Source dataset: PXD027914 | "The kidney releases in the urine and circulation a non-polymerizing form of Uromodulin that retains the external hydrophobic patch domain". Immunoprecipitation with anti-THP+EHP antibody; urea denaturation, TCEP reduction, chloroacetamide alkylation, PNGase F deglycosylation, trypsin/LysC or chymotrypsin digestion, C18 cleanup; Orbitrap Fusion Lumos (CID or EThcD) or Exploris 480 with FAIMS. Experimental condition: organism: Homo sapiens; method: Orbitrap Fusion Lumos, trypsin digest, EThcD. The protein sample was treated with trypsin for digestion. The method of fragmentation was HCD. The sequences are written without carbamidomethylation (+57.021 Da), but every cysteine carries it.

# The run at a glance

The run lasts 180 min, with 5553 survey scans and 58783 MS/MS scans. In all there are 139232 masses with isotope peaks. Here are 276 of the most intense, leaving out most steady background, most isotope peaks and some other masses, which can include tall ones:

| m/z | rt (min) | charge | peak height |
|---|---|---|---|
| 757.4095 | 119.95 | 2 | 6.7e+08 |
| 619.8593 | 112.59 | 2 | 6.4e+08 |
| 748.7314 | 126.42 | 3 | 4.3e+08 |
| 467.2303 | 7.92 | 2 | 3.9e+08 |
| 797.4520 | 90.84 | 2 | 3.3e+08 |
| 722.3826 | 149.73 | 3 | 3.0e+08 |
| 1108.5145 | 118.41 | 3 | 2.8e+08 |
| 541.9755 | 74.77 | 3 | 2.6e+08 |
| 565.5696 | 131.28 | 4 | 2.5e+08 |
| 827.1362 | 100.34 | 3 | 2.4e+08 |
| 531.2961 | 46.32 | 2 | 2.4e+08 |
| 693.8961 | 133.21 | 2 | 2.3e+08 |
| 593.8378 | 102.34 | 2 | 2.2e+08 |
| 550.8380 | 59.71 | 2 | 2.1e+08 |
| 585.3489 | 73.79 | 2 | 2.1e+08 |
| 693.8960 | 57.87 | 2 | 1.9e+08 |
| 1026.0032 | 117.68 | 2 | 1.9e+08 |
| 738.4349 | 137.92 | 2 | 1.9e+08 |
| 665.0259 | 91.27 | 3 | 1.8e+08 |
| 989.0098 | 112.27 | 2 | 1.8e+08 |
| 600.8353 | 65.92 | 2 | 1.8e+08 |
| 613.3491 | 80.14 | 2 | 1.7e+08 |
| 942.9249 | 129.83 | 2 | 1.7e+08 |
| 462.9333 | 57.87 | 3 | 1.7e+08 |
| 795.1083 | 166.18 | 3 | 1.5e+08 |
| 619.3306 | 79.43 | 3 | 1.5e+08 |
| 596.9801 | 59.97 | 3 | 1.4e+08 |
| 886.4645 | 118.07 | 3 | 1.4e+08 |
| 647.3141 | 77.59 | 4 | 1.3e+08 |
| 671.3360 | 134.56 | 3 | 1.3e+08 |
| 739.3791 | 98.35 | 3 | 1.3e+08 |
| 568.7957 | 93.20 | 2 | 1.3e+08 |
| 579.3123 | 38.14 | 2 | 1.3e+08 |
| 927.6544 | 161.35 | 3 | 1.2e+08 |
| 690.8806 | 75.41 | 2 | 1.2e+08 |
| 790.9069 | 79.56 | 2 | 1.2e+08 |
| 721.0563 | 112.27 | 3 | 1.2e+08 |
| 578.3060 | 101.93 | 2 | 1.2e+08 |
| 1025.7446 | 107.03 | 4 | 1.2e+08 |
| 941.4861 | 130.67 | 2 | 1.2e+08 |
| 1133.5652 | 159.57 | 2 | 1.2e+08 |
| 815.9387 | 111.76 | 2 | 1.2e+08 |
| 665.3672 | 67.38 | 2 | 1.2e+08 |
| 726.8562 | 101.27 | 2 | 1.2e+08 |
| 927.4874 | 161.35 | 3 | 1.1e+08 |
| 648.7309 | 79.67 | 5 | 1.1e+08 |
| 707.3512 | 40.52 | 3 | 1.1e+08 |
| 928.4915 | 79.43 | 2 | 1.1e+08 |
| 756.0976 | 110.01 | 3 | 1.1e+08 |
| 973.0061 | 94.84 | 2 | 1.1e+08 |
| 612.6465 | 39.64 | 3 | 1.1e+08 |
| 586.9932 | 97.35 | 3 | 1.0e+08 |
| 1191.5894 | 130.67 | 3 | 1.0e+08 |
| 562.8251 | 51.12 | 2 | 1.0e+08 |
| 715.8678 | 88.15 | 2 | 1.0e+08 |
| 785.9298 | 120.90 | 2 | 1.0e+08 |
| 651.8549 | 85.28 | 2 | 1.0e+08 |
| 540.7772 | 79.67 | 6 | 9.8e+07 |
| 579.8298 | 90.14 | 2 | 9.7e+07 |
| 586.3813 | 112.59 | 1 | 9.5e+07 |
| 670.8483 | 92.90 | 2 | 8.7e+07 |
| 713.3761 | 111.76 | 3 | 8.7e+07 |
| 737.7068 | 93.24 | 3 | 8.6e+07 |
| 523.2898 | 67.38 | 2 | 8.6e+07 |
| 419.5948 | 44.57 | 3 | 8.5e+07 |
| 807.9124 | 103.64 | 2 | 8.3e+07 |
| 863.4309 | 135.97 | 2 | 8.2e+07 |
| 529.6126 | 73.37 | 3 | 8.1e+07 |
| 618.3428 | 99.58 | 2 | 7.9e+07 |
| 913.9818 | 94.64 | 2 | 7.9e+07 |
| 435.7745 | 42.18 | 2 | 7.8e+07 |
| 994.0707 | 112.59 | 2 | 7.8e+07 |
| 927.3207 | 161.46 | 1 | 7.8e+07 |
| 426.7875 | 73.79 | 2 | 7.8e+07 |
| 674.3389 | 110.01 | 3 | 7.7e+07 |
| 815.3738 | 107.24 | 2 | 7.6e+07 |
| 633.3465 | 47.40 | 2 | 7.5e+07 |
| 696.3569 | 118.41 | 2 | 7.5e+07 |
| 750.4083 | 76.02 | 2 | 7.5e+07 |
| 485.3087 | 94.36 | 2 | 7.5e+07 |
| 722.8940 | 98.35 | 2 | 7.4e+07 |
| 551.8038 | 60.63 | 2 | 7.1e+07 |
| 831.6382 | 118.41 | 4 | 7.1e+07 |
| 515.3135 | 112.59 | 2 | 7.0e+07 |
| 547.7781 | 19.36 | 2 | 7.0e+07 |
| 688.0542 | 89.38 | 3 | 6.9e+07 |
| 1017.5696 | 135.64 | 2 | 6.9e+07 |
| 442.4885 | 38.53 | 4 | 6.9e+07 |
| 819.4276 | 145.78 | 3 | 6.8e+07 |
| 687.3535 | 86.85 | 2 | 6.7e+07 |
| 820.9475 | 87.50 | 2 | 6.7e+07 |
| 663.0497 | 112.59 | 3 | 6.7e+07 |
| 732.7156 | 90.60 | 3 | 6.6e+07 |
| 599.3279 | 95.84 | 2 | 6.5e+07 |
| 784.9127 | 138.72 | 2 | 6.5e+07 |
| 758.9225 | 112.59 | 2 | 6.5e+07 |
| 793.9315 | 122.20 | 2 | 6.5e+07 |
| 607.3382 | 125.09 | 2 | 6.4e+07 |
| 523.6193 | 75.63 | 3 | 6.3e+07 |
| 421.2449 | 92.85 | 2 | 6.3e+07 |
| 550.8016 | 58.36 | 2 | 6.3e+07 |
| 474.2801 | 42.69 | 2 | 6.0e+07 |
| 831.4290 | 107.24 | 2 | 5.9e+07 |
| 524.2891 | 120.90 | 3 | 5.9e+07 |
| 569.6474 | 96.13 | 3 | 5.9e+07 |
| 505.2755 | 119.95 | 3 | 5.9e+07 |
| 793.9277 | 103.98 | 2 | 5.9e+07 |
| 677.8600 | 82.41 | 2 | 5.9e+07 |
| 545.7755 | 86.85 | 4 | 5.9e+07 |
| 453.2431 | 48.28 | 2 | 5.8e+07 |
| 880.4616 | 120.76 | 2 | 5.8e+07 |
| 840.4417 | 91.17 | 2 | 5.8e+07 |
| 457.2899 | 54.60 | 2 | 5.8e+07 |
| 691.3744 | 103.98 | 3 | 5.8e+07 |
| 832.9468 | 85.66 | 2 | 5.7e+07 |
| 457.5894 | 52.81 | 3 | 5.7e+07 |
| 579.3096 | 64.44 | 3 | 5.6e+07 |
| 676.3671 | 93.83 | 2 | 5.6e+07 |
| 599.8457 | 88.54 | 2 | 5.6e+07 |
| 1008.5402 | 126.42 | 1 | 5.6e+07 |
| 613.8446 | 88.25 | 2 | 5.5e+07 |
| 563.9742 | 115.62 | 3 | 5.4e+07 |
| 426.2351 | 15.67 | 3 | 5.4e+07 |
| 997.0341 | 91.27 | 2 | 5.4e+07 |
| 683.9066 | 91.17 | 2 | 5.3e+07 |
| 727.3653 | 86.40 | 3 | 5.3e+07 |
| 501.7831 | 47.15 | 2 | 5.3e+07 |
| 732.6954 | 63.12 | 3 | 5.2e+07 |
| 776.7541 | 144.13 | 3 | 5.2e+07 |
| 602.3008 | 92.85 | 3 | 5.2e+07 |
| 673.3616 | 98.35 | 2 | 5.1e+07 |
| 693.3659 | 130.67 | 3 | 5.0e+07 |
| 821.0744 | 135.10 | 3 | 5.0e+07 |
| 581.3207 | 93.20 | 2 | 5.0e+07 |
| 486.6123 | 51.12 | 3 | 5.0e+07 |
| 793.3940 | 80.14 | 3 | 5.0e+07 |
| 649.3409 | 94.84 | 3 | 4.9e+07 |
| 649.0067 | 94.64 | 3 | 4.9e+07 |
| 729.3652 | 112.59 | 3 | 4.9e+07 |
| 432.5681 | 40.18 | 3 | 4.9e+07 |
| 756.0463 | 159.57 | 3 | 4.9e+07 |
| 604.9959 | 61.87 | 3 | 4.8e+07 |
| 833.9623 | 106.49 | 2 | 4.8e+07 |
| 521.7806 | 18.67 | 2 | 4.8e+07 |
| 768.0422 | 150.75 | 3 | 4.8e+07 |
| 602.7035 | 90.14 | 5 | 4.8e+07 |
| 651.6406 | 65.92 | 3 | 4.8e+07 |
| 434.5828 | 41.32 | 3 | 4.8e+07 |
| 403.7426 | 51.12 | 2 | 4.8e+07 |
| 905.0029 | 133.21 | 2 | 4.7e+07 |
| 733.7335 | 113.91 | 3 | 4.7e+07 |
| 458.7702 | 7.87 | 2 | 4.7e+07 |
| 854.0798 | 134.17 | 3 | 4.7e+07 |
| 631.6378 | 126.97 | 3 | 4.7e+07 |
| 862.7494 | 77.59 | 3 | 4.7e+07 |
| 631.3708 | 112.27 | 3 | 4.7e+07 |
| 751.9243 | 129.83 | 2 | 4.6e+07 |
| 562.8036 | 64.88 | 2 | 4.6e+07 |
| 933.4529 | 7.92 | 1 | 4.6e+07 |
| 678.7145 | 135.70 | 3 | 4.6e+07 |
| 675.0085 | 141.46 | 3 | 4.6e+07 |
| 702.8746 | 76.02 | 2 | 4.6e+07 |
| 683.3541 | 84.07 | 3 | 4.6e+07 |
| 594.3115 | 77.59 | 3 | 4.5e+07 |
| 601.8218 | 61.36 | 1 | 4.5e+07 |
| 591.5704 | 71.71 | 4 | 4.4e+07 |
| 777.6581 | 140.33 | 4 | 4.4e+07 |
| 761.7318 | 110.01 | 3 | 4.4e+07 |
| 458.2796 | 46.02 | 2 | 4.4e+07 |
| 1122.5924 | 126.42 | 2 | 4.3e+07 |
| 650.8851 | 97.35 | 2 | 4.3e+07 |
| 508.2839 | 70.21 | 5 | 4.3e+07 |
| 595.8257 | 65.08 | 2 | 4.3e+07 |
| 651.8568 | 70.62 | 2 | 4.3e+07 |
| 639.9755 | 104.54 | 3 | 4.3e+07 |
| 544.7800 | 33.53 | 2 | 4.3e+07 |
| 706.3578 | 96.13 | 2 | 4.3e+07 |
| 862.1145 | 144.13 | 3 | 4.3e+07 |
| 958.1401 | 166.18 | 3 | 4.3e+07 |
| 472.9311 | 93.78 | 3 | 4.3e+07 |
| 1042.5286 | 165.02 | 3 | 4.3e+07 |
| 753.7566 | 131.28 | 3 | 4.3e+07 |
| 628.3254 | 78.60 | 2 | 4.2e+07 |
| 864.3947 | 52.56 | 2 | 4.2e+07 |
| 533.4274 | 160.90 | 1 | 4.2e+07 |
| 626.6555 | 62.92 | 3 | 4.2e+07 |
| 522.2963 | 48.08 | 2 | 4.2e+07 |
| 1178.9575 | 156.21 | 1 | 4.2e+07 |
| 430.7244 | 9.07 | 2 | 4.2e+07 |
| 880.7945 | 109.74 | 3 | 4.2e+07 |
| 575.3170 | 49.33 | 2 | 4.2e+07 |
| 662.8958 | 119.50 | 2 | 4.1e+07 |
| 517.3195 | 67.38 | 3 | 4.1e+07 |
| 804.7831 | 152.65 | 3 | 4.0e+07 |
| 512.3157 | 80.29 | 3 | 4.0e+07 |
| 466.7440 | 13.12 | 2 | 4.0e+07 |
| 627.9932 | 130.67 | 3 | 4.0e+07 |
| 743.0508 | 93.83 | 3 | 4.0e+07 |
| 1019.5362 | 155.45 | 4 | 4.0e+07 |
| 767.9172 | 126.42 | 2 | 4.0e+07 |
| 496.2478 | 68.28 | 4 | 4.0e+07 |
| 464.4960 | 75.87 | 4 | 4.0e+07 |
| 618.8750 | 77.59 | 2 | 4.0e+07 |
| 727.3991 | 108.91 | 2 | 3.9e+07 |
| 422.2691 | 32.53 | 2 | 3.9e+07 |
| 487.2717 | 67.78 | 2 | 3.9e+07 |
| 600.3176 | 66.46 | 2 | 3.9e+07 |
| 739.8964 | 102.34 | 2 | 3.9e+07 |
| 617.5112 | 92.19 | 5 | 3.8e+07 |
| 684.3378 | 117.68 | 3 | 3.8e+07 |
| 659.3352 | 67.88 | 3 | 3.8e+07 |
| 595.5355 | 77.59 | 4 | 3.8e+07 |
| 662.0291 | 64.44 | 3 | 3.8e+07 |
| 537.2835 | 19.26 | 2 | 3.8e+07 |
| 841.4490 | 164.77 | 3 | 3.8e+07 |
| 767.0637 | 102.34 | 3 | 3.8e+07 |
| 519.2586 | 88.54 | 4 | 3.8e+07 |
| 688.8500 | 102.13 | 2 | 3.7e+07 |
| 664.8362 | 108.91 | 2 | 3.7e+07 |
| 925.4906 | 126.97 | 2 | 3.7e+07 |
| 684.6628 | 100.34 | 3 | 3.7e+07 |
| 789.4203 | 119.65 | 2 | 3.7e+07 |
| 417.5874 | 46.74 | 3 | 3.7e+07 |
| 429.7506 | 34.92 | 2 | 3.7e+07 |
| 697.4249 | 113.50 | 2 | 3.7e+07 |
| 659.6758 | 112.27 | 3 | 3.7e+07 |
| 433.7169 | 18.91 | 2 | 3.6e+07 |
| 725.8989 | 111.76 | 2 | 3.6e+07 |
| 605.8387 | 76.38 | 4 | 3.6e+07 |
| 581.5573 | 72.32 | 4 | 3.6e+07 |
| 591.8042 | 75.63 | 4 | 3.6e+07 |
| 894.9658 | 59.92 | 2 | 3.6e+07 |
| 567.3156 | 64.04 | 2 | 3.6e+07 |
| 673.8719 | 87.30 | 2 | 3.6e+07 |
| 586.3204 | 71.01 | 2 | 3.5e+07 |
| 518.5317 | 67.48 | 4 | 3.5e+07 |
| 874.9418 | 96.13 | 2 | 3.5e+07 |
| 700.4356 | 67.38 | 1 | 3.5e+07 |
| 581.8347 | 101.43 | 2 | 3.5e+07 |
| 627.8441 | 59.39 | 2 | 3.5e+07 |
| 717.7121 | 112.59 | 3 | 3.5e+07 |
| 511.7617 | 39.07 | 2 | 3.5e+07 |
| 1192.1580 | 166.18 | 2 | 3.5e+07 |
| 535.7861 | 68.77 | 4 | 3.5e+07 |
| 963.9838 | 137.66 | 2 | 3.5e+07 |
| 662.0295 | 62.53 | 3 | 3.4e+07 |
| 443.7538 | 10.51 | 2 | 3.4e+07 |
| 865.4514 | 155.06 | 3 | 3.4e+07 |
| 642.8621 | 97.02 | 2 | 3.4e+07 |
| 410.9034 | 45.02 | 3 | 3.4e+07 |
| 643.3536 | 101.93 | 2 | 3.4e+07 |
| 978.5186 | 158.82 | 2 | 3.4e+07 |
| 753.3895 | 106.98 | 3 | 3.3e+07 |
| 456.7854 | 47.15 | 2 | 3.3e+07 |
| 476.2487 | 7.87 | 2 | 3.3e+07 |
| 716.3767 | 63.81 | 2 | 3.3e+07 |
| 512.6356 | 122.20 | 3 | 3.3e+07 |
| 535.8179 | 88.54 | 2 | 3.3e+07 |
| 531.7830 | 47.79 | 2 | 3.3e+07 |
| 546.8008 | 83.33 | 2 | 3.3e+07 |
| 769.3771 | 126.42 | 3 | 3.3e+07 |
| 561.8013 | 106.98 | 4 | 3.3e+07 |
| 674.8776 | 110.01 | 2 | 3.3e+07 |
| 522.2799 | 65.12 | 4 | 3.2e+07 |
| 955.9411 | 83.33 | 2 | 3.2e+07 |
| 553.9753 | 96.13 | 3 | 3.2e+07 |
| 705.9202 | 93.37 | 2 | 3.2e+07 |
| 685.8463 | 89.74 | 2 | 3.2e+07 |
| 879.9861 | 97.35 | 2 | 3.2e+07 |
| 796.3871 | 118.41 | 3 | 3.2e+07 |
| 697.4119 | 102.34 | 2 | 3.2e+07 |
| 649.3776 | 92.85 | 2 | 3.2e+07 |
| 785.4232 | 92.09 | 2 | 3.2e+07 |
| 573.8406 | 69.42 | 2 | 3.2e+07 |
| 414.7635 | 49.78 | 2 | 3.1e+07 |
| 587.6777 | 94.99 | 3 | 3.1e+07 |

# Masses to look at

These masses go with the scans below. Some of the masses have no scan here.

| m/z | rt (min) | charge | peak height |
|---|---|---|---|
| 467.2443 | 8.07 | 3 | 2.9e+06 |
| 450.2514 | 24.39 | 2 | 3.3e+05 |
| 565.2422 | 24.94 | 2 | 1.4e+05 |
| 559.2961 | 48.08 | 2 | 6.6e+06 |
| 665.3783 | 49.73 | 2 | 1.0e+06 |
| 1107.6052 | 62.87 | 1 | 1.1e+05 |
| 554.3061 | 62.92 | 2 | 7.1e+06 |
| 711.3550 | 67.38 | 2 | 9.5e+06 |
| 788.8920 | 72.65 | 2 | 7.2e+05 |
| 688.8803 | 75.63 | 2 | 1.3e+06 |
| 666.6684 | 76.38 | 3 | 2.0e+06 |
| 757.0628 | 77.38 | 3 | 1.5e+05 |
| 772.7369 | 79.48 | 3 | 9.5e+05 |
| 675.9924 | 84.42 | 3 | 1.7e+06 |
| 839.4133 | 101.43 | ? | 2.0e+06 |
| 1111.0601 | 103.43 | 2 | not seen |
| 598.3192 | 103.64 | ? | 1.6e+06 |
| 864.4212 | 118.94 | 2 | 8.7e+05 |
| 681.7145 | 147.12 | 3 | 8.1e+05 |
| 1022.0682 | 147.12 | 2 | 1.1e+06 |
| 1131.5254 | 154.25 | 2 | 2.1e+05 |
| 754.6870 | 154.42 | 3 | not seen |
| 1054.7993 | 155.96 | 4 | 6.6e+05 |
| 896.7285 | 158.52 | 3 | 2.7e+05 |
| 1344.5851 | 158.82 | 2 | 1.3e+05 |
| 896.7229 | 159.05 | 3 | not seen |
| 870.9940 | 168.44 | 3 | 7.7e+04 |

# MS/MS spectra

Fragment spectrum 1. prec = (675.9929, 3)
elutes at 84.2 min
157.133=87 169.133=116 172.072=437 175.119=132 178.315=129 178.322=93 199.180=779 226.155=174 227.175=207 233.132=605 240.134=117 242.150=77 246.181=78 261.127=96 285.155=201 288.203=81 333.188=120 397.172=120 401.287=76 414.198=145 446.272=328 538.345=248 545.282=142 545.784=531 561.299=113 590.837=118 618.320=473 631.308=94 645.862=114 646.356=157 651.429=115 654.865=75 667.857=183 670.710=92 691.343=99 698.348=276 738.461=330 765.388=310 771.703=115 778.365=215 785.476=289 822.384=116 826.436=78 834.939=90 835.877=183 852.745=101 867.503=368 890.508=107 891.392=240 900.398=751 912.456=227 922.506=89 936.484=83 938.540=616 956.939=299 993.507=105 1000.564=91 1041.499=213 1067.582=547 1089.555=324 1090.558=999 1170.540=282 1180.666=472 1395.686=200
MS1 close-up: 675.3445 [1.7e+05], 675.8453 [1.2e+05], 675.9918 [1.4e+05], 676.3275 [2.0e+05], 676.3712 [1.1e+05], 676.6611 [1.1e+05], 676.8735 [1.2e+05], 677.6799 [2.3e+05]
Peak identities: 175.12 y1 +R, 333.19 y3 +SA, 446.27 y4 +I, 561.30 y5 +D, 618.32 y6 +G, 765.39 y7 +F, 912.46 y8 +F, 1041.50 y9 +E, 1170.54 y10 +E, 1395.69 y12 +PK, 698.35 y12^2, 778.37 y13^2 +C, 835.88 y14^2 +D, 900.40 y15^2 +E, 956.94 y16^2 +I, 227.18 b2 +II, 891.39 y15-18^2, 199.18 a2, 631.31 int. PKEEF
Interpretation: IIEDCPKEEFFGDISAR (high, 99%)

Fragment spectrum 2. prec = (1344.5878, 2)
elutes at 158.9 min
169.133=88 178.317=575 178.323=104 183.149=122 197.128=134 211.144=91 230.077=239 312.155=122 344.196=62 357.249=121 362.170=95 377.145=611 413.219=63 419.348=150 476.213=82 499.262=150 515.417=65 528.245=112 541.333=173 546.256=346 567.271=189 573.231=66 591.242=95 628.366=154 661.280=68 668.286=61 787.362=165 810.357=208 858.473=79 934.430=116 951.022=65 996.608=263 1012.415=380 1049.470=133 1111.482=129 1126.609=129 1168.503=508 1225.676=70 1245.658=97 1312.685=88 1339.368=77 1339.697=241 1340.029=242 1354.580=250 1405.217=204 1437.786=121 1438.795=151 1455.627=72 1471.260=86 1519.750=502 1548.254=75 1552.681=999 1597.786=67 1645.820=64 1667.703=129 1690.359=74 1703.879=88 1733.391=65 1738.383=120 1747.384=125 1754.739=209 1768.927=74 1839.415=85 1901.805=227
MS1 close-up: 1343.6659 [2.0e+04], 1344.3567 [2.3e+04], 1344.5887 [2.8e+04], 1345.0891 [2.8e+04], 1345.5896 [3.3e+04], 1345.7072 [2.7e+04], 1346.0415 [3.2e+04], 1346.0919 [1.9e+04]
Peak identities: 567.27 y4, 810.36 y6 +QD, 1012.42 y8 +SD, 1111.48 y9 +V, 1168.50 y10 +G, 1354.58 y11 +W, 1455.63 y12 +T, 1552.68 y13 +P, 1667.70 y14 +D, 1754.74 y15 +S, 1901.81 y16 +F, 1049.47 y18^2 +PV, 230.08 b2 +ND, 377.15 b3 +F, 476.21 b4 +V, 591.24 b5 +D, 787.36 b7 +PV, 934.43 b8 +F, 573.23 b5-18, 169.13 int. PV-28, 197.13 int. PV, 312.16 int. VDP, 344.20 int. PVF, 362.17 int. DFV, 546.26 int. PVFSD
Interpretation: NDFVDPVFSDPTWGVSDQDMFNR (high, 99%)

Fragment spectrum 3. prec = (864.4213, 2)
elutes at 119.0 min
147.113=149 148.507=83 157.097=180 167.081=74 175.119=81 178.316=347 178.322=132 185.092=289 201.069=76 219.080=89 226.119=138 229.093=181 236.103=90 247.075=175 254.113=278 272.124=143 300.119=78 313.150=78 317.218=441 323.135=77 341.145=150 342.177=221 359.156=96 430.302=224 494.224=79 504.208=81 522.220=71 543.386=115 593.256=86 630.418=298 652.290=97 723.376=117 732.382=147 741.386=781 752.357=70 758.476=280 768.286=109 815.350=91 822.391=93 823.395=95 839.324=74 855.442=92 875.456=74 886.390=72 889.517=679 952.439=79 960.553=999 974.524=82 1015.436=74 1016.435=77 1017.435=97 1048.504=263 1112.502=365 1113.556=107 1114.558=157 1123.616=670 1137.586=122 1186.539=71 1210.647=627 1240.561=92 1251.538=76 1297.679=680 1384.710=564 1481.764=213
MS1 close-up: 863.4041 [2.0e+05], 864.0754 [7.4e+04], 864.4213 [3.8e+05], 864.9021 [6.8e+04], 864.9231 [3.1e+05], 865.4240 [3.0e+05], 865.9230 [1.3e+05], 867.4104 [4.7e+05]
Peak identities: 147.11 y1 +K, 317.22 y3 +GL, 430.30 y4 +I, 543.39 y5 +L, 630.42 y6 +S, 758.48 y7 +Q, 889.52 y8 +M, 960.55 y9 +A, 1123.62 y10 +Y, 1210.65 y11 +S, 1297.68 y12 +S, 1384.71 y13 +S, 1481.76 y14 +P, 741.39 y14^2, 247.08 b2 +MD, 768.29 b7, 839.32 b8 +A, 732.38 y14-18^2, 219.08 a2, 157.10 int. PS-28, 167.08 int. PS-18, 185.09 int. PS, 254.11 int. PSS-18, 272.12 int. PSS, 300.12 int. DPS, 359.16 int. PSSS, 522.22 int. PSSSY, 593.26 int. PSSSYA
Interpretation: MDPSSSYAMQSLIGLK (high, 99%)
Apparently also in the isolation window: KPDDWVITGTPQSFEAYACM[Oxidation]VR, 3+, precursor 863.07. Ions: 175.12 y1, 652.29 y5, 815.35 y6, 886.39 y7, 1015.44 y8, 1113.56 b10

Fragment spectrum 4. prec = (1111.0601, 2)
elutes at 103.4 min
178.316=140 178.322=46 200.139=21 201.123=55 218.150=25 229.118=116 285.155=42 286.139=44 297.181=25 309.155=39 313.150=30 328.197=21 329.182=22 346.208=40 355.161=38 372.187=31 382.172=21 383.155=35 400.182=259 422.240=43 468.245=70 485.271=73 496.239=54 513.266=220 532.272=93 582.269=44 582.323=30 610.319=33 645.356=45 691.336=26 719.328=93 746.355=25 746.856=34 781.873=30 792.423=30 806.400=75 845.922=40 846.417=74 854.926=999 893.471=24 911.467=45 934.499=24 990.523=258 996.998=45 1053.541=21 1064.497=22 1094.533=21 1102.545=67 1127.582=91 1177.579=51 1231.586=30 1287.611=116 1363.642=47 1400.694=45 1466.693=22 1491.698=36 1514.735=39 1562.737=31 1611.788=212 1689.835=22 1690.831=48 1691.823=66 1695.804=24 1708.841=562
Peak identities: 218.15 y2 +AK, 346.21 y3 +Q, 532.27 y5 +GE, 645.36 y6 +L, 792.42 y7 +F, 893.47 y8 +T, 990.52 y9 +P, 1127.58 y10 +H, 1287.61 y11 +C, 1400.69 y12 +I, 1514.74 y13 +N, 1611.79 y14 +P, 806.40 y14^2, 1708.84 y15 +P, 854.93 y15^2, 911.47 y16^2 +L, 997.00 y18^2 +GN, 1053.54 y19^2 +L, 229.12 b2 +DL, 286.14 b3 +G, 400.18 b4 +N, 513.27 b5 +L, 610.32 b6 +P, 934.50 b9 +PNI, 1094.53 b10 +C, 1231.59 b11 +H, 1689.84 b15, 200.14 y2-18, 328.20 y3-18, 329.18 y3-17, 1690.83 y15-18, 1691.82 y15-17, 845.92 y15-18^2, 846.42 y15-17^2, 382.17 b4-18, 383.16 b4-17, 496.24 b5-17, 201.12 a2, 372.19 a4, 485.27 a5, 582.32 a6, 1102.55 parent-17^2, 285.16 int. LGN, 309.16 int. PPN, 422.24 int. NLPP, 582.27 int. PPNIC, 719.33 int. PPNICH
Interpretation: DLGNLPPNICHPTFLGEQAK (high, 99%)

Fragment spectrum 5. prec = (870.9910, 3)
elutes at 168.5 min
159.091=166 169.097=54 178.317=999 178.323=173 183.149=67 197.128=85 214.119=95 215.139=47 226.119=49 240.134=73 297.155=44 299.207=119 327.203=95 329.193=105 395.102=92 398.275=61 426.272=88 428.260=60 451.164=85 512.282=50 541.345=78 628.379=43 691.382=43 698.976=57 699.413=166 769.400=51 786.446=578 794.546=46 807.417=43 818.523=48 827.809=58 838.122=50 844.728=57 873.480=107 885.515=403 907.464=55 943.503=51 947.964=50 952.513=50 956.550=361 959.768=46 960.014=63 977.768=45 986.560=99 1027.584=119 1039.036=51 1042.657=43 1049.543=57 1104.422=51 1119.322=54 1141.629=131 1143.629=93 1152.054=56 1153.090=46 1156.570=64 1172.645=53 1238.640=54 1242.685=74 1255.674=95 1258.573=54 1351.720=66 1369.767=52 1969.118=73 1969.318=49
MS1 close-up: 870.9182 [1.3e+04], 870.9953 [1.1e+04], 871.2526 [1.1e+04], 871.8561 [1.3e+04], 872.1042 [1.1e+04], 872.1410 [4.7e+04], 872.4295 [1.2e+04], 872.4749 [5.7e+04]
Peak identities: none
Interpretation: no confident match

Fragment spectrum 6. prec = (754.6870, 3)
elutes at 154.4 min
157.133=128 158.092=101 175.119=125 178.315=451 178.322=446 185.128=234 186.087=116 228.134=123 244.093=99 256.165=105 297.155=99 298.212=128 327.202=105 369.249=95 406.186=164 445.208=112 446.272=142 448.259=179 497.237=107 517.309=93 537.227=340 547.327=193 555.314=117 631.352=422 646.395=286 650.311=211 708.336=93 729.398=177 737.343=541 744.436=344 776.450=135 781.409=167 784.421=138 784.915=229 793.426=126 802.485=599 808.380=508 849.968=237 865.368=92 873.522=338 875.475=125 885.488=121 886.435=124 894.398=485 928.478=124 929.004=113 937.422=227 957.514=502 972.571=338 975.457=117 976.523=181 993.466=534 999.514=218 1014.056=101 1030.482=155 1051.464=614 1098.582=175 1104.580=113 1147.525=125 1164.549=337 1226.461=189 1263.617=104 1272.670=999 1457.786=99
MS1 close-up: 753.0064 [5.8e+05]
Peak identities: 448.26 y4, 547.33 y5 +V, 646.40 y6 +V, 802.49 y8 +GV, 873.52 y9 +A, 186.09 b2 +NA, 865.37 b8, 1226.46 b11 +MDD, 158.09 a2
Interpretation: NASSINYDMDDYAGVVVGMLK (fairly high, 90%)

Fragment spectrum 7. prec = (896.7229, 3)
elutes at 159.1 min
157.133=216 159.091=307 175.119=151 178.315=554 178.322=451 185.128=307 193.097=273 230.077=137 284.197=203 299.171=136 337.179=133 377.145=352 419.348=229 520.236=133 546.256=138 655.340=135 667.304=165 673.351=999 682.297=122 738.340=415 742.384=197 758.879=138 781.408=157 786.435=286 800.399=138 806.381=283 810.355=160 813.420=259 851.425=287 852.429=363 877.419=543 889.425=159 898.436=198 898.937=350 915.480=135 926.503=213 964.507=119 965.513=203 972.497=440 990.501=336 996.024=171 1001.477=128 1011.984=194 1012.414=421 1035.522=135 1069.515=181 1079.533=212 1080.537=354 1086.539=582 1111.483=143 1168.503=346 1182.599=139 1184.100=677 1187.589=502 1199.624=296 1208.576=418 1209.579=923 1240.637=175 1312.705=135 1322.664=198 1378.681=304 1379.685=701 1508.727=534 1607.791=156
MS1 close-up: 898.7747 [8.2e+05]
The same neutral mass as scan 2, at another charge and at about the same time. Shared peaks include that scan's b2, b3, y6, y8, y9 and y10.
Peak identities: 175.12 y1 +R, 682.30 y5, 810.36 y6 +Q, 1012.41 y8 +SD, 1111.48 y9 +V, 1168.50 y10 +G, 230.08 b2 +ND, 377.15 b3 +F, 159.09 immonium W
Interpretation: NDFVDPVFSDPTWGVSDQDMFNR (fairly high, 90%)
Apparently also in the isolation window: ALVEGIEDILAFEESR, 2+, precursor 895.96. Ions: 185.13 b2, 284.20 b3, 520.24 y4, 667.30 y5, 738.34 y6, 851.43 y7, 964.51 y8, 1079.53 y9, 1208.58 y10, 1378.68 y12

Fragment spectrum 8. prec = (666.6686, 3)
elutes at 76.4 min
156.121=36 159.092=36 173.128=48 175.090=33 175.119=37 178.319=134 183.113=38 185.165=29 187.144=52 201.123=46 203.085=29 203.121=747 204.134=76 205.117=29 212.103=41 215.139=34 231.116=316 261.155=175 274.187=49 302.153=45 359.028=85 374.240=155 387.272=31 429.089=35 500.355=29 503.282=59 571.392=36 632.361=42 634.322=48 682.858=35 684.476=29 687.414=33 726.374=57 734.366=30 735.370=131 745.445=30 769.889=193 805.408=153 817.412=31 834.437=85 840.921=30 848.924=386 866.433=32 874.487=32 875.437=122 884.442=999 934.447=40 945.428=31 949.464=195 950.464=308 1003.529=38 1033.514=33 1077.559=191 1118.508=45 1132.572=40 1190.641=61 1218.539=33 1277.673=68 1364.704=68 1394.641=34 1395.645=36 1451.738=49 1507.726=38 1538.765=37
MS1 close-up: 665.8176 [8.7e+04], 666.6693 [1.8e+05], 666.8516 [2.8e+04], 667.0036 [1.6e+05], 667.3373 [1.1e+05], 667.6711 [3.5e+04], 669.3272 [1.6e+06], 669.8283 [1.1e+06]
Peak identities: 204.13 y2 +GK, 261.16 y3 +G, 374.24 y4 +L, 503.28 y5 +E, 634.32 y6 +M, 735.37 y7 +T, 834.44 y8 +V, 949.46 y9 +D, 1077.56 y10 +K, 1190.64 y11 +L, 1277.67 y12 +S, 1364.70 y13 +S, 682.86 y13^2, 1451.74 y14 +S, 726.37 y14^2, 1538.77 y15 +S, 769.89 y15^2, 805.41 y16^2 +A, 848.92 y17^2 +S, 884.44 y18^2 +A, 231.12 b2 +VM, 302.15 b3 +A, 817.41 y8-17, 875.44 y18-18^2, 203.12 a2, 173.13 int. SL-28, 175.09 int. MA-28, 183.11 int. SL-18, 201.12 int. SL, 203.09 int. MA
Interpretation: VMASASSSSLKDVTMELGGK (high, 99%)

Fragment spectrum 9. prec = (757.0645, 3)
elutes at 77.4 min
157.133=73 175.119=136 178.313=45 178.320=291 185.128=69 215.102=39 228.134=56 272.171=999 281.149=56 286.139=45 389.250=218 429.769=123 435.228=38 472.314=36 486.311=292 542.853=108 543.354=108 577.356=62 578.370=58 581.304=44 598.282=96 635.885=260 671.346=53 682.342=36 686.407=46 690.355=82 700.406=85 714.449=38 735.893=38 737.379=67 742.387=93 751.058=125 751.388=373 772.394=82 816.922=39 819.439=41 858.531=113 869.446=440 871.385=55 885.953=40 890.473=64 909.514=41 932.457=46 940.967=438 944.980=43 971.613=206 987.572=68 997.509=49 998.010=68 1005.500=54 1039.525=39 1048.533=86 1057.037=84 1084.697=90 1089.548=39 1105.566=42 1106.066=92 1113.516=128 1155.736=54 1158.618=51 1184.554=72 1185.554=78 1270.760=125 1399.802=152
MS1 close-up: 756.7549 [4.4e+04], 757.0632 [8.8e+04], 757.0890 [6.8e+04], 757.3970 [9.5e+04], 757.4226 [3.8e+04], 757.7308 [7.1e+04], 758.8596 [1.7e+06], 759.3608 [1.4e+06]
Peak identities: 175.12 y1 +R, 389.25 y3 +IT, 819.44 y7, 890.47 y8 +A, 1005.50 y9 +D, 581.30 y10^2 +R, 816.92 y15^2, 671.35 y18^3 +LHE, 1057.04 y19^2 +T, 690.36 b12^2, 940.97 b17^2, 997.51 b18^2 +I, 998.01 y18-17^2, 1048.53 y19-17^2, 932.46 b17-17^2, 1039.53 b19-17^2, 751.06 parent-18^3, 751.39 parent-17^3
Interpretation: RTLHEVVSGERDALMADITR (fairly high, 90%)

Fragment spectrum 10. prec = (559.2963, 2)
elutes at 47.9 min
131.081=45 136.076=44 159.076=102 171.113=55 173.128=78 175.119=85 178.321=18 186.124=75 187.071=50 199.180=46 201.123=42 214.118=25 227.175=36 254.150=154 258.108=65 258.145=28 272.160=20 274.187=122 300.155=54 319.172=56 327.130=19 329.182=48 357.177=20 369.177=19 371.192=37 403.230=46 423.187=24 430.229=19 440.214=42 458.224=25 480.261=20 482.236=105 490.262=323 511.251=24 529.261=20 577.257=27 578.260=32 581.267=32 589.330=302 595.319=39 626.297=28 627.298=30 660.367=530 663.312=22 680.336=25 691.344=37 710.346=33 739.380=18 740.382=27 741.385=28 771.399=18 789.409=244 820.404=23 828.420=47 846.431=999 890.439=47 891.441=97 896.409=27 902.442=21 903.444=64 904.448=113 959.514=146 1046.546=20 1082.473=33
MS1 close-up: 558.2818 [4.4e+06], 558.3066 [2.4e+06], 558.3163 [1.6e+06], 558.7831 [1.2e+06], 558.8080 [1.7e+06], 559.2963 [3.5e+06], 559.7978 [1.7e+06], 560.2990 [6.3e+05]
Peak identities: 175.12 y1 +R, 274.19 y2 +V, 403.23 y3 +E, 490.26 y4 +S, 589.33 y5 +V, 660.37 y6 +A, 789.41 y7 +E, 846.43 y8 +G, 959.51 y9 +L, 480.26 y9^2, 1046.55 y10 +S, 159.08 b2 +AS, 272.16 b3 +L, 329.18 b4 +G, 458.22 b5 +E, 529.26 b6 +A, 771.40 y7-18, 828.42 y8-18, 254.15 b3-18, 440.21 b5-18, 511.25 b6-18, 131.08 a2, 430.23 a5, 171.11 int. LG, 173.13 int. SL-28, 187.07 int. GE, 201.12 int. SL, 258.11 int. GEA, 258.15 int. SLG, 300.16 int. LGE, 357.18 int. GEAV, 371.19 int. LGEA
Interpretation: ASLGEAVSEVR (high, 99%)

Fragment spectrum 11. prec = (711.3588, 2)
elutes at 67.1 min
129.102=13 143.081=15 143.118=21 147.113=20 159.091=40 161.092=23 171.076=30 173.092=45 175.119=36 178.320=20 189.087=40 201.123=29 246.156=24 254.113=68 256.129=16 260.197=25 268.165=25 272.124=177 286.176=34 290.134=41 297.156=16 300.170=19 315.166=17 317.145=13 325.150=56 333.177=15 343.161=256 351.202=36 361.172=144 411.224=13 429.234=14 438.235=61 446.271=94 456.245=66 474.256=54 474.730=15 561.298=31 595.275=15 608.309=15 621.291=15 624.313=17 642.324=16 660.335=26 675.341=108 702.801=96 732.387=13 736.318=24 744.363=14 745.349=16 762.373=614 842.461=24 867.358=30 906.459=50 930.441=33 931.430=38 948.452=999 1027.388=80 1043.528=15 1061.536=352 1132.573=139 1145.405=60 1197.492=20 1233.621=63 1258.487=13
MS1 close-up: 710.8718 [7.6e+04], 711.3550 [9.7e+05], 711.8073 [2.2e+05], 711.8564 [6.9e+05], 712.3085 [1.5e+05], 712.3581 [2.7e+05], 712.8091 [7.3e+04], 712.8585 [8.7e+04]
Peak identities: 175.12 y1 +R, 246.16 y2 +A, 446.27 y4 +SL, 561.30 y5 +D, 675.34 y6 +N, 762.37 y7 +S, 948.45 y8 +W, 474.73 y8^2, 1061.54 y9 +L, 1132.57 y10 +A, 1233.62 y11 +T, 189.09 b2 +ST, 290.13 b3 +T, 361.17 b4 +A, 474.26 b5 +L, 660.34 b6 +W, 744.36 y7-18, 745.35 y7-17, 930.44 y8-18, 931.43 y8-17, 1043.53 y9-18, 608.31 y11-18^2, 171.08 b2-18, 272.12 b3-18, 343.16 b4-18, 456.25 b5-18, 642.32 b6-18, 161.09 a2, 333.18 a4, 173.09 int. TA, 201.12 int. SL, 268.17 int. TAL-18, 286.18 int. TAL, 300.17 int. LW, 159.09 immonium W
Interpretation: STTALWSNDSLAR (high, 99%)
Apparently also in the isolation window: QPAVCMDMDDIK, 2+, precursor 711.81. Ions: 147.11 y1, 260.20 y2, 297.16 b3, 621.29 y5, 736.32 y6, 867.36 y7, 1027.39 y8, 1197.49 y10

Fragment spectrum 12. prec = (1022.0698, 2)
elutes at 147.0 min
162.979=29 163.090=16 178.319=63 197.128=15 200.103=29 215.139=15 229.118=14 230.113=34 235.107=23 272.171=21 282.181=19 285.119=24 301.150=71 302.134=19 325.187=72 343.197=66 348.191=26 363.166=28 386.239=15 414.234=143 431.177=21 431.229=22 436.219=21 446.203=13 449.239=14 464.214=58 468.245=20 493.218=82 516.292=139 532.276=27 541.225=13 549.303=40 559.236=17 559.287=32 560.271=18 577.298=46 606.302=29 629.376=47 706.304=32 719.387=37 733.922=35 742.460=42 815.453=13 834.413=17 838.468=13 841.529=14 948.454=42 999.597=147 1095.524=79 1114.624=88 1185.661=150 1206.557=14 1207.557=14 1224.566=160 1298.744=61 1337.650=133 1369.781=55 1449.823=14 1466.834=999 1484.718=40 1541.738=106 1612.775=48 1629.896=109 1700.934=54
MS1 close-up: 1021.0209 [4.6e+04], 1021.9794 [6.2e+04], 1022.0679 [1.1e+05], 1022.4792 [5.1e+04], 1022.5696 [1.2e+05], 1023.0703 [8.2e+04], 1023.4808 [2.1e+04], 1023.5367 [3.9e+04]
Peak identities: 272.17 y2 +PR, 516.29 y4 +PF, 629.38 y5 +L, 742.46 y6 +L, 841.53 y7 +V, 999.60 y9 +GT, 1114.62 y10 +D, 1185.66 y11 +A, 1298.74 y12 +L, 1369.78 y13 +A, 1466.83 y14 +P, 733.92 y14^2, 1629.90 y15 +Y, 815.45 y15^2, 1700.93 y16 +A, 215.14 b2 +IT, 343.20 b3 +Q, 414.23 b4 +A, 577.30 b5 +Y, 549.30 y10-17^2, 197.13 b2-18, 325.19 b3-18, 559.29 b5-18, 560.27 b5-17, 386.24 a4, 200.10 int. QA, 230.11 int. TQ, 235.11 int. AY, 282.18 int. PAL, 301.15 int. TQA, 363.17 int. QAY, 464.21 int. TQAY, 468.25 int. PALAD
Interpretation: ITQAYPALADGTVLLPFPR (high, 99%)
Apparently also in the isolation window: SDVEAGFIEFNDLIGTCR, 2+, precursor 1021.98. Ions: 302.13 b3, 431.18 b4, 493.22 y4, 559.24 b6, 606.30 y5, 706.30 b7, 719.39 y6, 834.41 y7, 948.45 y8, 1095.52 y9, 1224.57 y10, 1337.65 y11, 1484.72 y12, 1541.74 y13, 1612.78 y14

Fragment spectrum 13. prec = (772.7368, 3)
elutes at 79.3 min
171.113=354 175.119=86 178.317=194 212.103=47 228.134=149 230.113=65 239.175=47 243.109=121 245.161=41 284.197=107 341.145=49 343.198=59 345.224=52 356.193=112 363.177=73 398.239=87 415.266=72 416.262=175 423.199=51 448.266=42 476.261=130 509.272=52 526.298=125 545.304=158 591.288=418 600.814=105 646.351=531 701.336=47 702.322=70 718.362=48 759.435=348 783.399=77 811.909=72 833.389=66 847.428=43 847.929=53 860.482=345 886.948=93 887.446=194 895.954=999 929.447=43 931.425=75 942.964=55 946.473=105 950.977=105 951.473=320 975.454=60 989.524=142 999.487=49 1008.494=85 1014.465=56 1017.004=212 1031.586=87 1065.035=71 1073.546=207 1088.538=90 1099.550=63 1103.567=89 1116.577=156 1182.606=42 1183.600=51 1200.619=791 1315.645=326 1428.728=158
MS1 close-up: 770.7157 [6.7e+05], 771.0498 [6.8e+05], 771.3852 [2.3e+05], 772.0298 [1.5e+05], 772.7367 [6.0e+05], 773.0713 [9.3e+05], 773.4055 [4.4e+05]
Peak identities: 175.12 y1 +R, 345.22 y3 +AV, 416.26 y4 +A, 545.30 y5 +E, 646.35 y6 +T, 759.44 y7 +L, 860.48 y8 +T, 989.52 y9 +E, 1103.57 y10 +N, 1200.62 y11 +P, 600.81 y11^2, 1315.65 y12 +D, 1428.73 y13 +L, 783.40 y14^2 +H, 811.91 y15^2 +G, 847.43 y16^2 +A, 895.95 y17^2 +P, 1017.00 y19^2 +NQ, 1073.55 y20^2 +L, 171.11 b2 +AV, 284.20 b3 +L, 398.24 b4 +N, 526.30 b5 +Q, 1116.58 b11, 950.98 b18^2, 1182.61 y11-18, 1183.60 y11-17, 886.95 y17-18^2, 887.45 y17-17^2, 951.47 y18-17^2, 1008.49 y19-17^2, 1065.04 y20-17^2, 509.27 b5-17, 1099.55 b11-17, 212.10 int. PN, 228.13 int. LN, 243.11 int. NQ, 341.15 int. PNE, 356.19 int. LNQ, 363.18 int. PAGH, 423.20 int. GHLD, 476.26 int. PAGHL, 591.29 int. PAGHLD, 847.93 y16^2+i
Interpretation: AVLNQPAGHLDPNETLTEAAVR (high, 99%)

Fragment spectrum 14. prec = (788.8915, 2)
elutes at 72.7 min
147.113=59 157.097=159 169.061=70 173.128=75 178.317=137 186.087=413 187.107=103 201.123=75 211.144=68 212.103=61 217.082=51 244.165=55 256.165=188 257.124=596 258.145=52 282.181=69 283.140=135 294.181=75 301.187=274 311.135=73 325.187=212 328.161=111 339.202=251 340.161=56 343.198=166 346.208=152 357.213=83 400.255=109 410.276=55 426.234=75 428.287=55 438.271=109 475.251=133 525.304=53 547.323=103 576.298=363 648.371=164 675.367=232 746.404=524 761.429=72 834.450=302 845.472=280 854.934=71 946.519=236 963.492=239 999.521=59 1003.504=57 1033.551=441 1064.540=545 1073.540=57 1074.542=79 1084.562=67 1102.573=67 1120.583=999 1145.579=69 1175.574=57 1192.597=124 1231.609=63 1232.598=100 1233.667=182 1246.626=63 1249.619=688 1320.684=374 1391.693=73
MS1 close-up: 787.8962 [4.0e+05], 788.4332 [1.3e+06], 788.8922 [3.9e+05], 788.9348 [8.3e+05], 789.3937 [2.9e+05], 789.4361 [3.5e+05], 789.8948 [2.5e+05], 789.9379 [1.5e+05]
Peak identities: 147.11 y1 +K, 244.17 y2 +P, 301.19 y3 +G, 400.26 y4 +V, 547.32 y5 +F, 648.37 y6 +T, 834.45 y7 +W, 963.49 y8 +E, 1064.54 y9 +T, 1192.60 y10 +Q, 1249.62 y11 +G, 1391.69 y13 +AA, 186.09 b2 +AN, 257.12 b3 +A, 328.16 b4 +A, 1175.57 y10-17, 1231.61 y11-18, 1232.60 y11-17, 169.06 b2-17, 311.14 b4-17
Interpretation: ANAAGQTEWTFVGPK (high, 99%)
Apparently also in the isolation window: GVVSLSSTVAVTEAQK, 2+, precursor 788.43. Ions: 157.10 b2, 256.17 b3, 343.20 b4, 346.21 y3, 475.25 y4, 576.30 y5, 675.37 y6, 746.40 y7, 845.47 y8, 946.52 y9, 1033.55 y10, 1120.58 y11, 1233.67 y12

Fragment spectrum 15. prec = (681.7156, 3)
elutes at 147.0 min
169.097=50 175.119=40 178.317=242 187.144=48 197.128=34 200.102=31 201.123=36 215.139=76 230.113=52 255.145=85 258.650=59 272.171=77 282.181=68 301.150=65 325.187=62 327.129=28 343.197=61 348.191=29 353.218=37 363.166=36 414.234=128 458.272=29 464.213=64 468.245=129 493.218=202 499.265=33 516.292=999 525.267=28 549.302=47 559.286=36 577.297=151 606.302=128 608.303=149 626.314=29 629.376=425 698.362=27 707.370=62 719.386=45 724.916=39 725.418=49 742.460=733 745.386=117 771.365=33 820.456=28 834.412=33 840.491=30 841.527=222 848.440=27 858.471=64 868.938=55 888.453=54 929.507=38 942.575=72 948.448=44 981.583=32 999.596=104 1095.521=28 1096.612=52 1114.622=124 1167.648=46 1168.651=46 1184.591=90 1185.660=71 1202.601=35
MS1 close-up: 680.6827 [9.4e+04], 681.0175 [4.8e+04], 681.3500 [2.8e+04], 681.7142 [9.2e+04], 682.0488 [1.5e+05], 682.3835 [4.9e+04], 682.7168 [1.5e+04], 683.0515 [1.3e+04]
Same neutral mass as scan 12, in a different charge state and at about the same time. Recurring here: scan 12's y2, y4, y5, y6, y7, y9, y10 and y11.
Peak identities: 175.12 y1 +R, 272.17 y2 +P, 516.29 y4 +PF, 258.65 y4^2, 629.38 y5 +L, 742.46 y6 +L, 841.53 y7 +V, 942.58 y8 +T, 999.60 y9 +G, 1114.62 y10 +D, 1185.66 y11 +A, 215.14 b2 +IT, 343.20 b3 +Q, 414.23 b4 +A, 577.30 b5 +Y, 745.39 b7 +PA, 858.47 b8 +L, 929.51 b9 +A, 1202.60 b12 +DGT, 255.15 y2-17, 499.27 y4-17, 981.58 y9-18, 1096.61 y10-18, 549.30 y10-17^2, 1167.65 y11-18, 724.92 y14-18^2, 197.13 b2-18, 325.19 b3-18, 559.29 b5-18, 1184.59 b12-18, 187.14 a2, 169.10 int. PA, 200.10 int. QA, 201.12 int. TV, 230.11 int. TQ, 282.18 int. PAL, 301.15 int. TQA, 353.22 int. PALA, 363.17 int. QAY, 464.21 int. TQAY, 468.25 int. PALAD, 525.27 int. PALADG, 725.42 y14-18^2+i, 1168.65 y11-18+i
Interpretation: ITQAYPALADGTVLLPFPR (high, 99%)

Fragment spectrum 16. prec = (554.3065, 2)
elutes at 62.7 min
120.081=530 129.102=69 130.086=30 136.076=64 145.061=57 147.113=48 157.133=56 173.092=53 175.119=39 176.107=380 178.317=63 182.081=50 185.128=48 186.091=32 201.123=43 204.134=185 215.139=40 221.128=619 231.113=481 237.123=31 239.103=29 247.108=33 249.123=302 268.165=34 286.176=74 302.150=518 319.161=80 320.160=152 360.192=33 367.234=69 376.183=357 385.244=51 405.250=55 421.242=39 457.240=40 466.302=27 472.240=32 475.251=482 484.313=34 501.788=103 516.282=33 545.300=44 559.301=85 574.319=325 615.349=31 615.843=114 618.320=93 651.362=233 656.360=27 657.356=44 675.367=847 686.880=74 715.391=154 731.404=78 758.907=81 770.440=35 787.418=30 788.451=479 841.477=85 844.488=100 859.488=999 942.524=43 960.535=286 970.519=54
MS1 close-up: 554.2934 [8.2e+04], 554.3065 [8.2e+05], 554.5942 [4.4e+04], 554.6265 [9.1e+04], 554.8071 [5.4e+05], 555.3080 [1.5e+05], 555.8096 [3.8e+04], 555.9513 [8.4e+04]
Peak identities: 147.11 y1 +K, 204.13 y2 +G, 319.16 y3 +D, 376.18 y4 +G, 475.25 y5 +V, 574.32 y6 +V, 675.37 y7 +T, 788.45 y8 +L, 859.49 y9 +A, 960.54 y10 +T, 249.12 b2 +FT, 320.16 b3 +A, 129.10 y1-18, 130.09 y1-17, 457.24 y5-18, 657.36 y7-18, 770.44 y8-18, 841.48 y9-18, 421.24 y9-18^2, 942.52 y10-18, 231.11 b2-18, 302.15 b3-18, 516.28 b5-18, 615.35 b6-18, 221.13 a2, 545.30 parent-18^2, 157.13 int. AL-28, 173.09 int. TA, 185.13 int. AL, 201.12 int. TV, 215.14 int. LT, 268.17 int. TAL-18, 286.18 int. TAL, 385.24 int. ALTV, 120.08 immonium F
Interpretation: FTALTVVGDGK (high, 99%)

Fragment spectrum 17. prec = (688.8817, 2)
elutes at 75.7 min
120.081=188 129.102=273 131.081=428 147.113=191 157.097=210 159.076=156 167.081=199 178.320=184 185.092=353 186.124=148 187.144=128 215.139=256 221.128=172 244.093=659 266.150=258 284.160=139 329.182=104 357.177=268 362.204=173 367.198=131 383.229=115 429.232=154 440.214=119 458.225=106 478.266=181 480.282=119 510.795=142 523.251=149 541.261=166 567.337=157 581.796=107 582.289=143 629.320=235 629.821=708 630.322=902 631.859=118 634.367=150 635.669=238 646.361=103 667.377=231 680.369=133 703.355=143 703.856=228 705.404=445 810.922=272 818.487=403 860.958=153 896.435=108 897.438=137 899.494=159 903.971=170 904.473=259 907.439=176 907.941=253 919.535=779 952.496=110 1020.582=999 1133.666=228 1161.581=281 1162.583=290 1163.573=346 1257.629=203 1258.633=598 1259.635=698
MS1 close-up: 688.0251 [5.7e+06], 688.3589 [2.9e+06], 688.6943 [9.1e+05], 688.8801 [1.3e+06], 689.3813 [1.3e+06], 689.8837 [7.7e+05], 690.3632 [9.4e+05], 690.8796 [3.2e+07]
Peak identities: 147.11 y1 +K, 478.27 y4 +PYA, 634.37 y5 +R, 705.40 y6 +A, 818.49 y7 +L, 919.54 y8 +T, 1020.58 y9 +T, 510.80 y9^2, 1133.67 y10 +L, 567.34 y10^2, 631.86 y11^2 +E, 244.09 b2 +[Carbamyl]-AE, 357.18 b3 +L, 458.23 b4 +T, 899.49 b8, 129.10 y1-18, 440.21 b4-18, 541.26 b5-18, 329.18 a3, 680.37 parent-17^2
Interpretation: [Carbamyl]-AELTTLARPYAK (fairly high, 85%)

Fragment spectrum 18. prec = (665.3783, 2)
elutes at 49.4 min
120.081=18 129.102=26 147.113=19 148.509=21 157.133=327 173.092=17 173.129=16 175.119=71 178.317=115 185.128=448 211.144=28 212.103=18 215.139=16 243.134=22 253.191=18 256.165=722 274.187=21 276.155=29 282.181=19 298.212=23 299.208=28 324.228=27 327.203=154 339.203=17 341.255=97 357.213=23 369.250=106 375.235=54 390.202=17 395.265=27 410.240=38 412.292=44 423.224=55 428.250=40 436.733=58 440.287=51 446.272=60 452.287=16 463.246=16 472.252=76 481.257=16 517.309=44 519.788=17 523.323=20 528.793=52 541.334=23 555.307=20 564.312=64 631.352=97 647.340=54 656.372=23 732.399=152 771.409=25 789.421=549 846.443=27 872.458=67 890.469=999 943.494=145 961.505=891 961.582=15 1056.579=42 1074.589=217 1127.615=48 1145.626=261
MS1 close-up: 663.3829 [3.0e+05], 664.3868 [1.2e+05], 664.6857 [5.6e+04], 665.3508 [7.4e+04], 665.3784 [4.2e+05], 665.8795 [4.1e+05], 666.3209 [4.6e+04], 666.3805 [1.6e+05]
Peak identities: 175.12 y1 +R, 274.19 y2 +V, 375.24 y3 +T, 446.27 y4 +A, 517.31 y5 +A, 631.35 y6 +N, 732.40 y7 +T, 789.42 y8 +G, 890.47 y9 +T, 961.51 y10 +A, 481.26 y10^2, 1074.59 y11 +L, 1145.63 y12 +A, 185.13 b2 +AI, 256.17 b3 +A, 369.25 b4 +L, 440.29 b5 +A, 541.33 b6 +T, 771.41 y8-18, 872.46 y9-18, 436.73 y9-18^2, 943.49 y10-18, 472.25 y10-18^2, 528.79 y11-18^2, 1127.62 y12-18, 564.31 y12-18^2, 523.32 b6-18, 157.13 a2, 341.26 a4, 412.29 a5, 656.37 parent-18^2, 173.09 int. AT, 298.21 int. IAL, 357.21 int. ALAT
Interpretation: AIALATGTNAATVR (high, 99%)

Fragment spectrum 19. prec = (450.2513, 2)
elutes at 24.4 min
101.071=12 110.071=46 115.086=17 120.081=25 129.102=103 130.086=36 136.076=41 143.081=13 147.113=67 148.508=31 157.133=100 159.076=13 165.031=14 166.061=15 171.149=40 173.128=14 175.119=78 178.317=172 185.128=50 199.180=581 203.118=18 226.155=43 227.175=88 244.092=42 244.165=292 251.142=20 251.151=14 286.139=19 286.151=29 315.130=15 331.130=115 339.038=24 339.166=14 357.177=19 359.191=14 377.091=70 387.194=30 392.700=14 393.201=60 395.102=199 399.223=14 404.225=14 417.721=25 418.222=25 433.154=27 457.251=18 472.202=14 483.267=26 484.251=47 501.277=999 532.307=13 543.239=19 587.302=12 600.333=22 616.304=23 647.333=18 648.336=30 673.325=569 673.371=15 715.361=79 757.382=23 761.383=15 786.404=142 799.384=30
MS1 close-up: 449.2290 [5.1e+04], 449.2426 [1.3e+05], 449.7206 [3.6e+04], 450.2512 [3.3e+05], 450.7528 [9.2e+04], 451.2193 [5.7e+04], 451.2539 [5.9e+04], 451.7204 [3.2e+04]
Peak identities: 175.12 y1 +R, 404.23 y3 +TQ, 501.28 y4 +P, 251.14 y4^2, 616.30 y5 +D, 673.33 y6 +G, 786.40 y7 +I, 227.18 b2 +LI, 399.22 b4 +GD, 286.15 y2-17, 387.19 y3-17, 483.27 y4-18, 484.25 y4-17, 199.18 a2, 286.14 int. IGD, 101.07 immonium Q
Interpretation: LIGDPTQR (high, 99%)

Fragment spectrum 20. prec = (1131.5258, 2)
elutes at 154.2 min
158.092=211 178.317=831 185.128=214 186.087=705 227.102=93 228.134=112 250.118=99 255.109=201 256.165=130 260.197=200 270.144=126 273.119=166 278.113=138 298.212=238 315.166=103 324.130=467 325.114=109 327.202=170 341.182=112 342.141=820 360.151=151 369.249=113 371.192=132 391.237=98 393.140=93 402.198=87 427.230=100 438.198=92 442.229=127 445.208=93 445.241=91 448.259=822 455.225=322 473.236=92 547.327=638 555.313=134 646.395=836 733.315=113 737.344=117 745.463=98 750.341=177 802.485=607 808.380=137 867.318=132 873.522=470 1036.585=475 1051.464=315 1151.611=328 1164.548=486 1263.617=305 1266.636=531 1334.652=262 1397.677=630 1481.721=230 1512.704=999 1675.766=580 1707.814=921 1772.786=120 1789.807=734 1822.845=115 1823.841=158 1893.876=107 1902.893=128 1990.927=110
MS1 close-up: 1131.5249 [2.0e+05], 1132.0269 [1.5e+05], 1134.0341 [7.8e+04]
Same neutral mass as scan 6, in a different charge state and at about the same time. Shared peaks include that scan's b2, y4, y5, y6, y8 and y9.
Peak identities: 260.20 y2 +LK, 391.24 y3 +M, 448.26 y4 +G, 547.33 y5 +V, 646.40 y6 +V, 745.46 y7 +V, 802.49 y8 +G, 873.52 y9 +A, 1036.59 y10 +Y, 1151.61 y11 +D, 1266.64 y12 +D, 1397.68 y13 +M, 1512.70 y14 +D, 1675.77 y15 +Y, 1789.81 y16 +N, 1902.89 y17 +I, 186.09 b2 +NA, 273.12 b3 +S, 360.15 b4 +S, 473.24 b5 +I, 750.34 b7 +NY, 1772.79 y16-17, 255.11 b3-18, 342.14 b4-18, 455.23 b5-18, 733.32 b7-17, 158.09 a2, 445.24 a5, 228.13 int. IN, 250.12 int. NY-28, 256.17 int. GVV, 278.11 int. NY, 298.21 int. VVV, 315.17 int. SIN, 327.20 int. AGVV, 393.14 int. NYD, 402.20 int. SSIN
Interpretation: NASSINYDMDDYAGVVVGMLK (high, 99%)

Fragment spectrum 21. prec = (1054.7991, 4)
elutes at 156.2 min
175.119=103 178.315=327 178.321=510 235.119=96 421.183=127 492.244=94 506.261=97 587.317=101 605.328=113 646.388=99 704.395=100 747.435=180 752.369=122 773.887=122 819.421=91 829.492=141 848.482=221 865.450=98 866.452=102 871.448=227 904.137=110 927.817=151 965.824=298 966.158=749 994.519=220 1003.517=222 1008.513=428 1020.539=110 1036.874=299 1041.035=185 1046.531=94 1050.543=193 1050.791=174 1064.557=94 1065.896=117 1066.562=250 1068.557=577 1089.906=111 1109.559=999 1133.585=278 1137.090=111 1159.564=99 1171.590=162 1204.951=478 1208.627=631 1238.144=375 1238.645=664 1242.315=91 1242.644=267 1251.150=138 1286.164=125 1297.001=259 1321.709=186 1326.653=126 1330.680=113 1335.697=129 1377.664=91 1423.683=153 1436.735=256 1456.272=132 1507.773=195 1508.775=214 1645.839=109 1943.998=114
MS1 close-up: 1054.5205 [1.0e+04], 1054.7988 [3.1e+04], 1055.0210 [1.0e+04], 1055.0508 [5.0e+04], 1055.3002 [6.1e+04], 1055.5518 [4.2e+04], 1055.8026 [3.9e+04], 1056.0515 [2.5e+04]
Peak identities: 175.12 y1 +R, 1137.09 y20^2, 1286.16 y24^2, 1335.70 y25^2 +V, 1456.27 y28^2 +AGL, 865.45 b8, 866.45 b8+i
Interpretation: VGAYLFVDMAHVAGLVAAGVYPNPVPYADVVTTTTHKTLR picked at isotope +2 (low, 60%)

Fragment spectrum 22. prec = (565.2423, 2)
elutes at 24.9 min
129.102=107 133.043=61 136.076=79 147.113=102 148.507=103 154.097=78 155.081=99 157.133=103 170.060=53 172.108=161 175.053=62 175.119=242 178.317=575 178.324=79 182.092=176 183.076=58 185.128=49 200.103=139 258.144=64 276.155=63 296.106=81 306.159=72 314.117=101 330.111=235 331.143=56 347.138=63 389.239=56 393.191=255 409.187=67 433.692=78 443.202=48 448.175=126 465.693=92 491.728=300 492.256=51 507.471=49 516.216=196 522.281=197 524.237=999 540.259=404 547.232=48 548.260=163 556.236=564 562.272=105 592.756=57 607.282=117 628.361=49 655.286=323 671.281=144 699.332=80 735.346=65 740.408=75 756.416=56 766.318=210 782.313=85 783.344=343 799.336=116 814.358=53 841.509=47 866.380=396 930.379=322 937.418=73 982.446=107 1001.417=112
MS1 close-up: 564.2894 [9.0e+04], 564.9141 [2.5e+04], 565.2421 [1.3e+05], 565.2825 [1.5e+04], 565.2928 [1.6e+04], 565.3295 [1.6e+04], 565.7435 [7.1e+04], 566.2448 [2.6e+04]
Peak identities: 175.12 y1 +R, 306.16 y2 +M, 393.19 y3 +S, 540.26 y4 +F, 655.29 y5 +D, 783.34 y6 +Q, 930.38 y7 +M[Oxidation], 465.69 y7^2, 1001.42 y8 +A, 200.10 b2 +QA, 347.14 b3 +M[Oxidation], 766.32 y6-17, 866.38 y7-64, 433.69 y7-64^2, 937.42 y8-64, 182.09 b2-18, 183.08 b2-17, 330.11 b3-17, 172.11 a2, 556.24 parent-18^2
Interpretation: QAM[Oxidation]QDFSMR (high, 99%)

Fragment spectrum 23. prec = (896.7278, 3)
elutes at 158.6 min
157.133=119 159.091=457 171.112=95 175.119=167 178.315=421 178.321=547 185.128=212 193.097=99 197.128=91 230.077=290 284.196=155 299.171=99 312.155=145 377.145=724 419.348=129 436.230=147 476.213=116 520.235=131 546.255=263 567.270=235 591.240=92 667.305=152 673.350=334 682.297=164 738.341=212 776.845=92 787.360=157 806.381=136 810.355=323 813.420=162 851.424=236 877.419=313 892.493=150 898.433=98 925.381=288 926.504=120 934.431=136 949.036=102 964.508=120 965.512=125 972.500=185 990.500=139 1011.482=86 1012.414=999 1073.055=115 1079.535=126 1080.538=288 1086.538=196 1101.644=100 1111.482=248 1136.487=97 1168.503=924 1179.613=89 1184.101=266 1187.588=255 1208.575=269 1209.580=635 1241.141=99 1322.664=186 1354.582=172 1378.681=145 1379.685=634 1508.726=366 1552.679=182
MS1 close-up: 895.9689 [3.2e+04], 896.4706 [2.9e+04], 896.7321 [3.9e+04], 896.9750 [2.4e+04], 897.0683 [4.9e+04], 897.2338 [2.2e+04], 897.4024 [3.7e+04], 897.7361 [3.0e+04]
The same neutral mass as scan 2, in a different charge state and at about the same time. The peaks in common include scan 2's b8, y4, y6, y8, y9, y10, y11 and y13.
Peak identities: 175.12 y1 +R, 436.23 y3 +FN, 567.27 y4 +M, 682.30 y5 +D, 810.36 y6 +Q, 925.38 y7 +D, 1012.41 y8 +S, 1111.48 y9 +V, 1168.50 y10 +G, 1354.58 y11 +W, 1552.68 y13 +PT, 776.85 y13^2, 230.08 b2 +ND, 377.15 b3 +F, 476.21 b4 +V, 591.24 b5 +D, 787.36 b7 +PV, 934.43 b8 +F, 1136.49 b10 +SD, 197.13 int. PV, 312.16 int. VDP, 546.26 int. PVFSD, 159.09 immonium W
Interpretation: NDFVDPVFSDPTWGVSDQDMFNR (high, 99%)
Apparently also in the isolation window: ALVEGIEDILAFEESR, 2+, precursor 895.96. Ions: 185.13 b2, 284.20 b3, 520.24 y4, 667.31 y5, 738.34 y6, 851.42 y7, 964.51 y8, 1079.54 y9, 1208.58 y10, 1378.68 y12

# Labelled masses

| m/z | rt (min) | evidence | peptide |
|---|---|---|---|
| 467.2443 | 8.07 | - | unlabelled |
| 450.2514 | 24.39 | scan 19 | LIGDPTQR |
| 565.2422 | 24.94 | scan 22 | QAM[Oxidation]QDFSMR |
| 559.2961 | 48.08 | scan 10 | ASLGEAVSEVR |
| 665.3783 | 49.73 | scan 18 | AIALATGTNAATVR |
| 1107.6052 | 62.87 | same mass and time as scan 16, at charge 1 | FTALTVVGDGK |
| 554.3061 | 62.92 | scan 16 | FTALTVVGDGK |
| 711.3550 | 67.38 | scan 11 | STTALWSNDSLAR |
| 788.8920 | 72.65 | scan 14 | ANAAGQTEWTFVGPK |
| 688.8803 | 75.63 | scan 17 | [Carbamyl]-AELTTLARPYAK |
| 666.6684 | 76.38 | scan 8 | VMASASSSSLKDVTMELGGK |
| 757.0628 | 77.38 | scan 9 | RTLHEVVSGERDALMADITR |
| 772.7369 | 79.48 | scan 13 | AVLNQPAGHLDPNETLTEAAVR |
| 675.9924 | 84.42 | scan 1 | IIEDCPKEEFFGDISAR |
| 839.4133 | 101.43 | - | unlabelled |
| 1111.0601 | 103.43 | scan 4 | DLGNLPPNICHPTFLGEQAK |
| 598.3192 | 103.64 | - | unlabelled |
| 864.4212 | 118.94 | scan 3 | MDPSSSYAMQSLIGLK |
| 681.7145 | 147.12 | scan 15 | ITQAYPALADGTVLLPFPR |
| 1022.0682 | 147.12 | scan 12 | ITQAYPALADGTVLLPFPR |
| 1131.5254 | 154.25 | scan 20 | NASSINYDMDDYAGVVVGMLK |
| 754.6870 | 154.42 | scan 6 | NASSINYDMDDYAGVVVGMLK |
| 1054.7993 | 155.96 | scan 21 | VGAYLFVDMAHVAGLVAAGVYPNPVPYADVVTTTTHKTLR picked at isotope +2 (uncertain) |
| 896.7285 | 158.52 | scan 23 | NDFVDPVFSDPTWGVSDQDMFNR |
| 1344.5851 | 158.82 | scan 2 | NDFVDPVFSDPTWGVSDQDMFNR |
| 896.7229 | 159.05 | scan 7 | NDFVDPVFSDPTWGVSDQDMFNR |
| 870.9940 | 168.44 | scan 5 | unlabelled |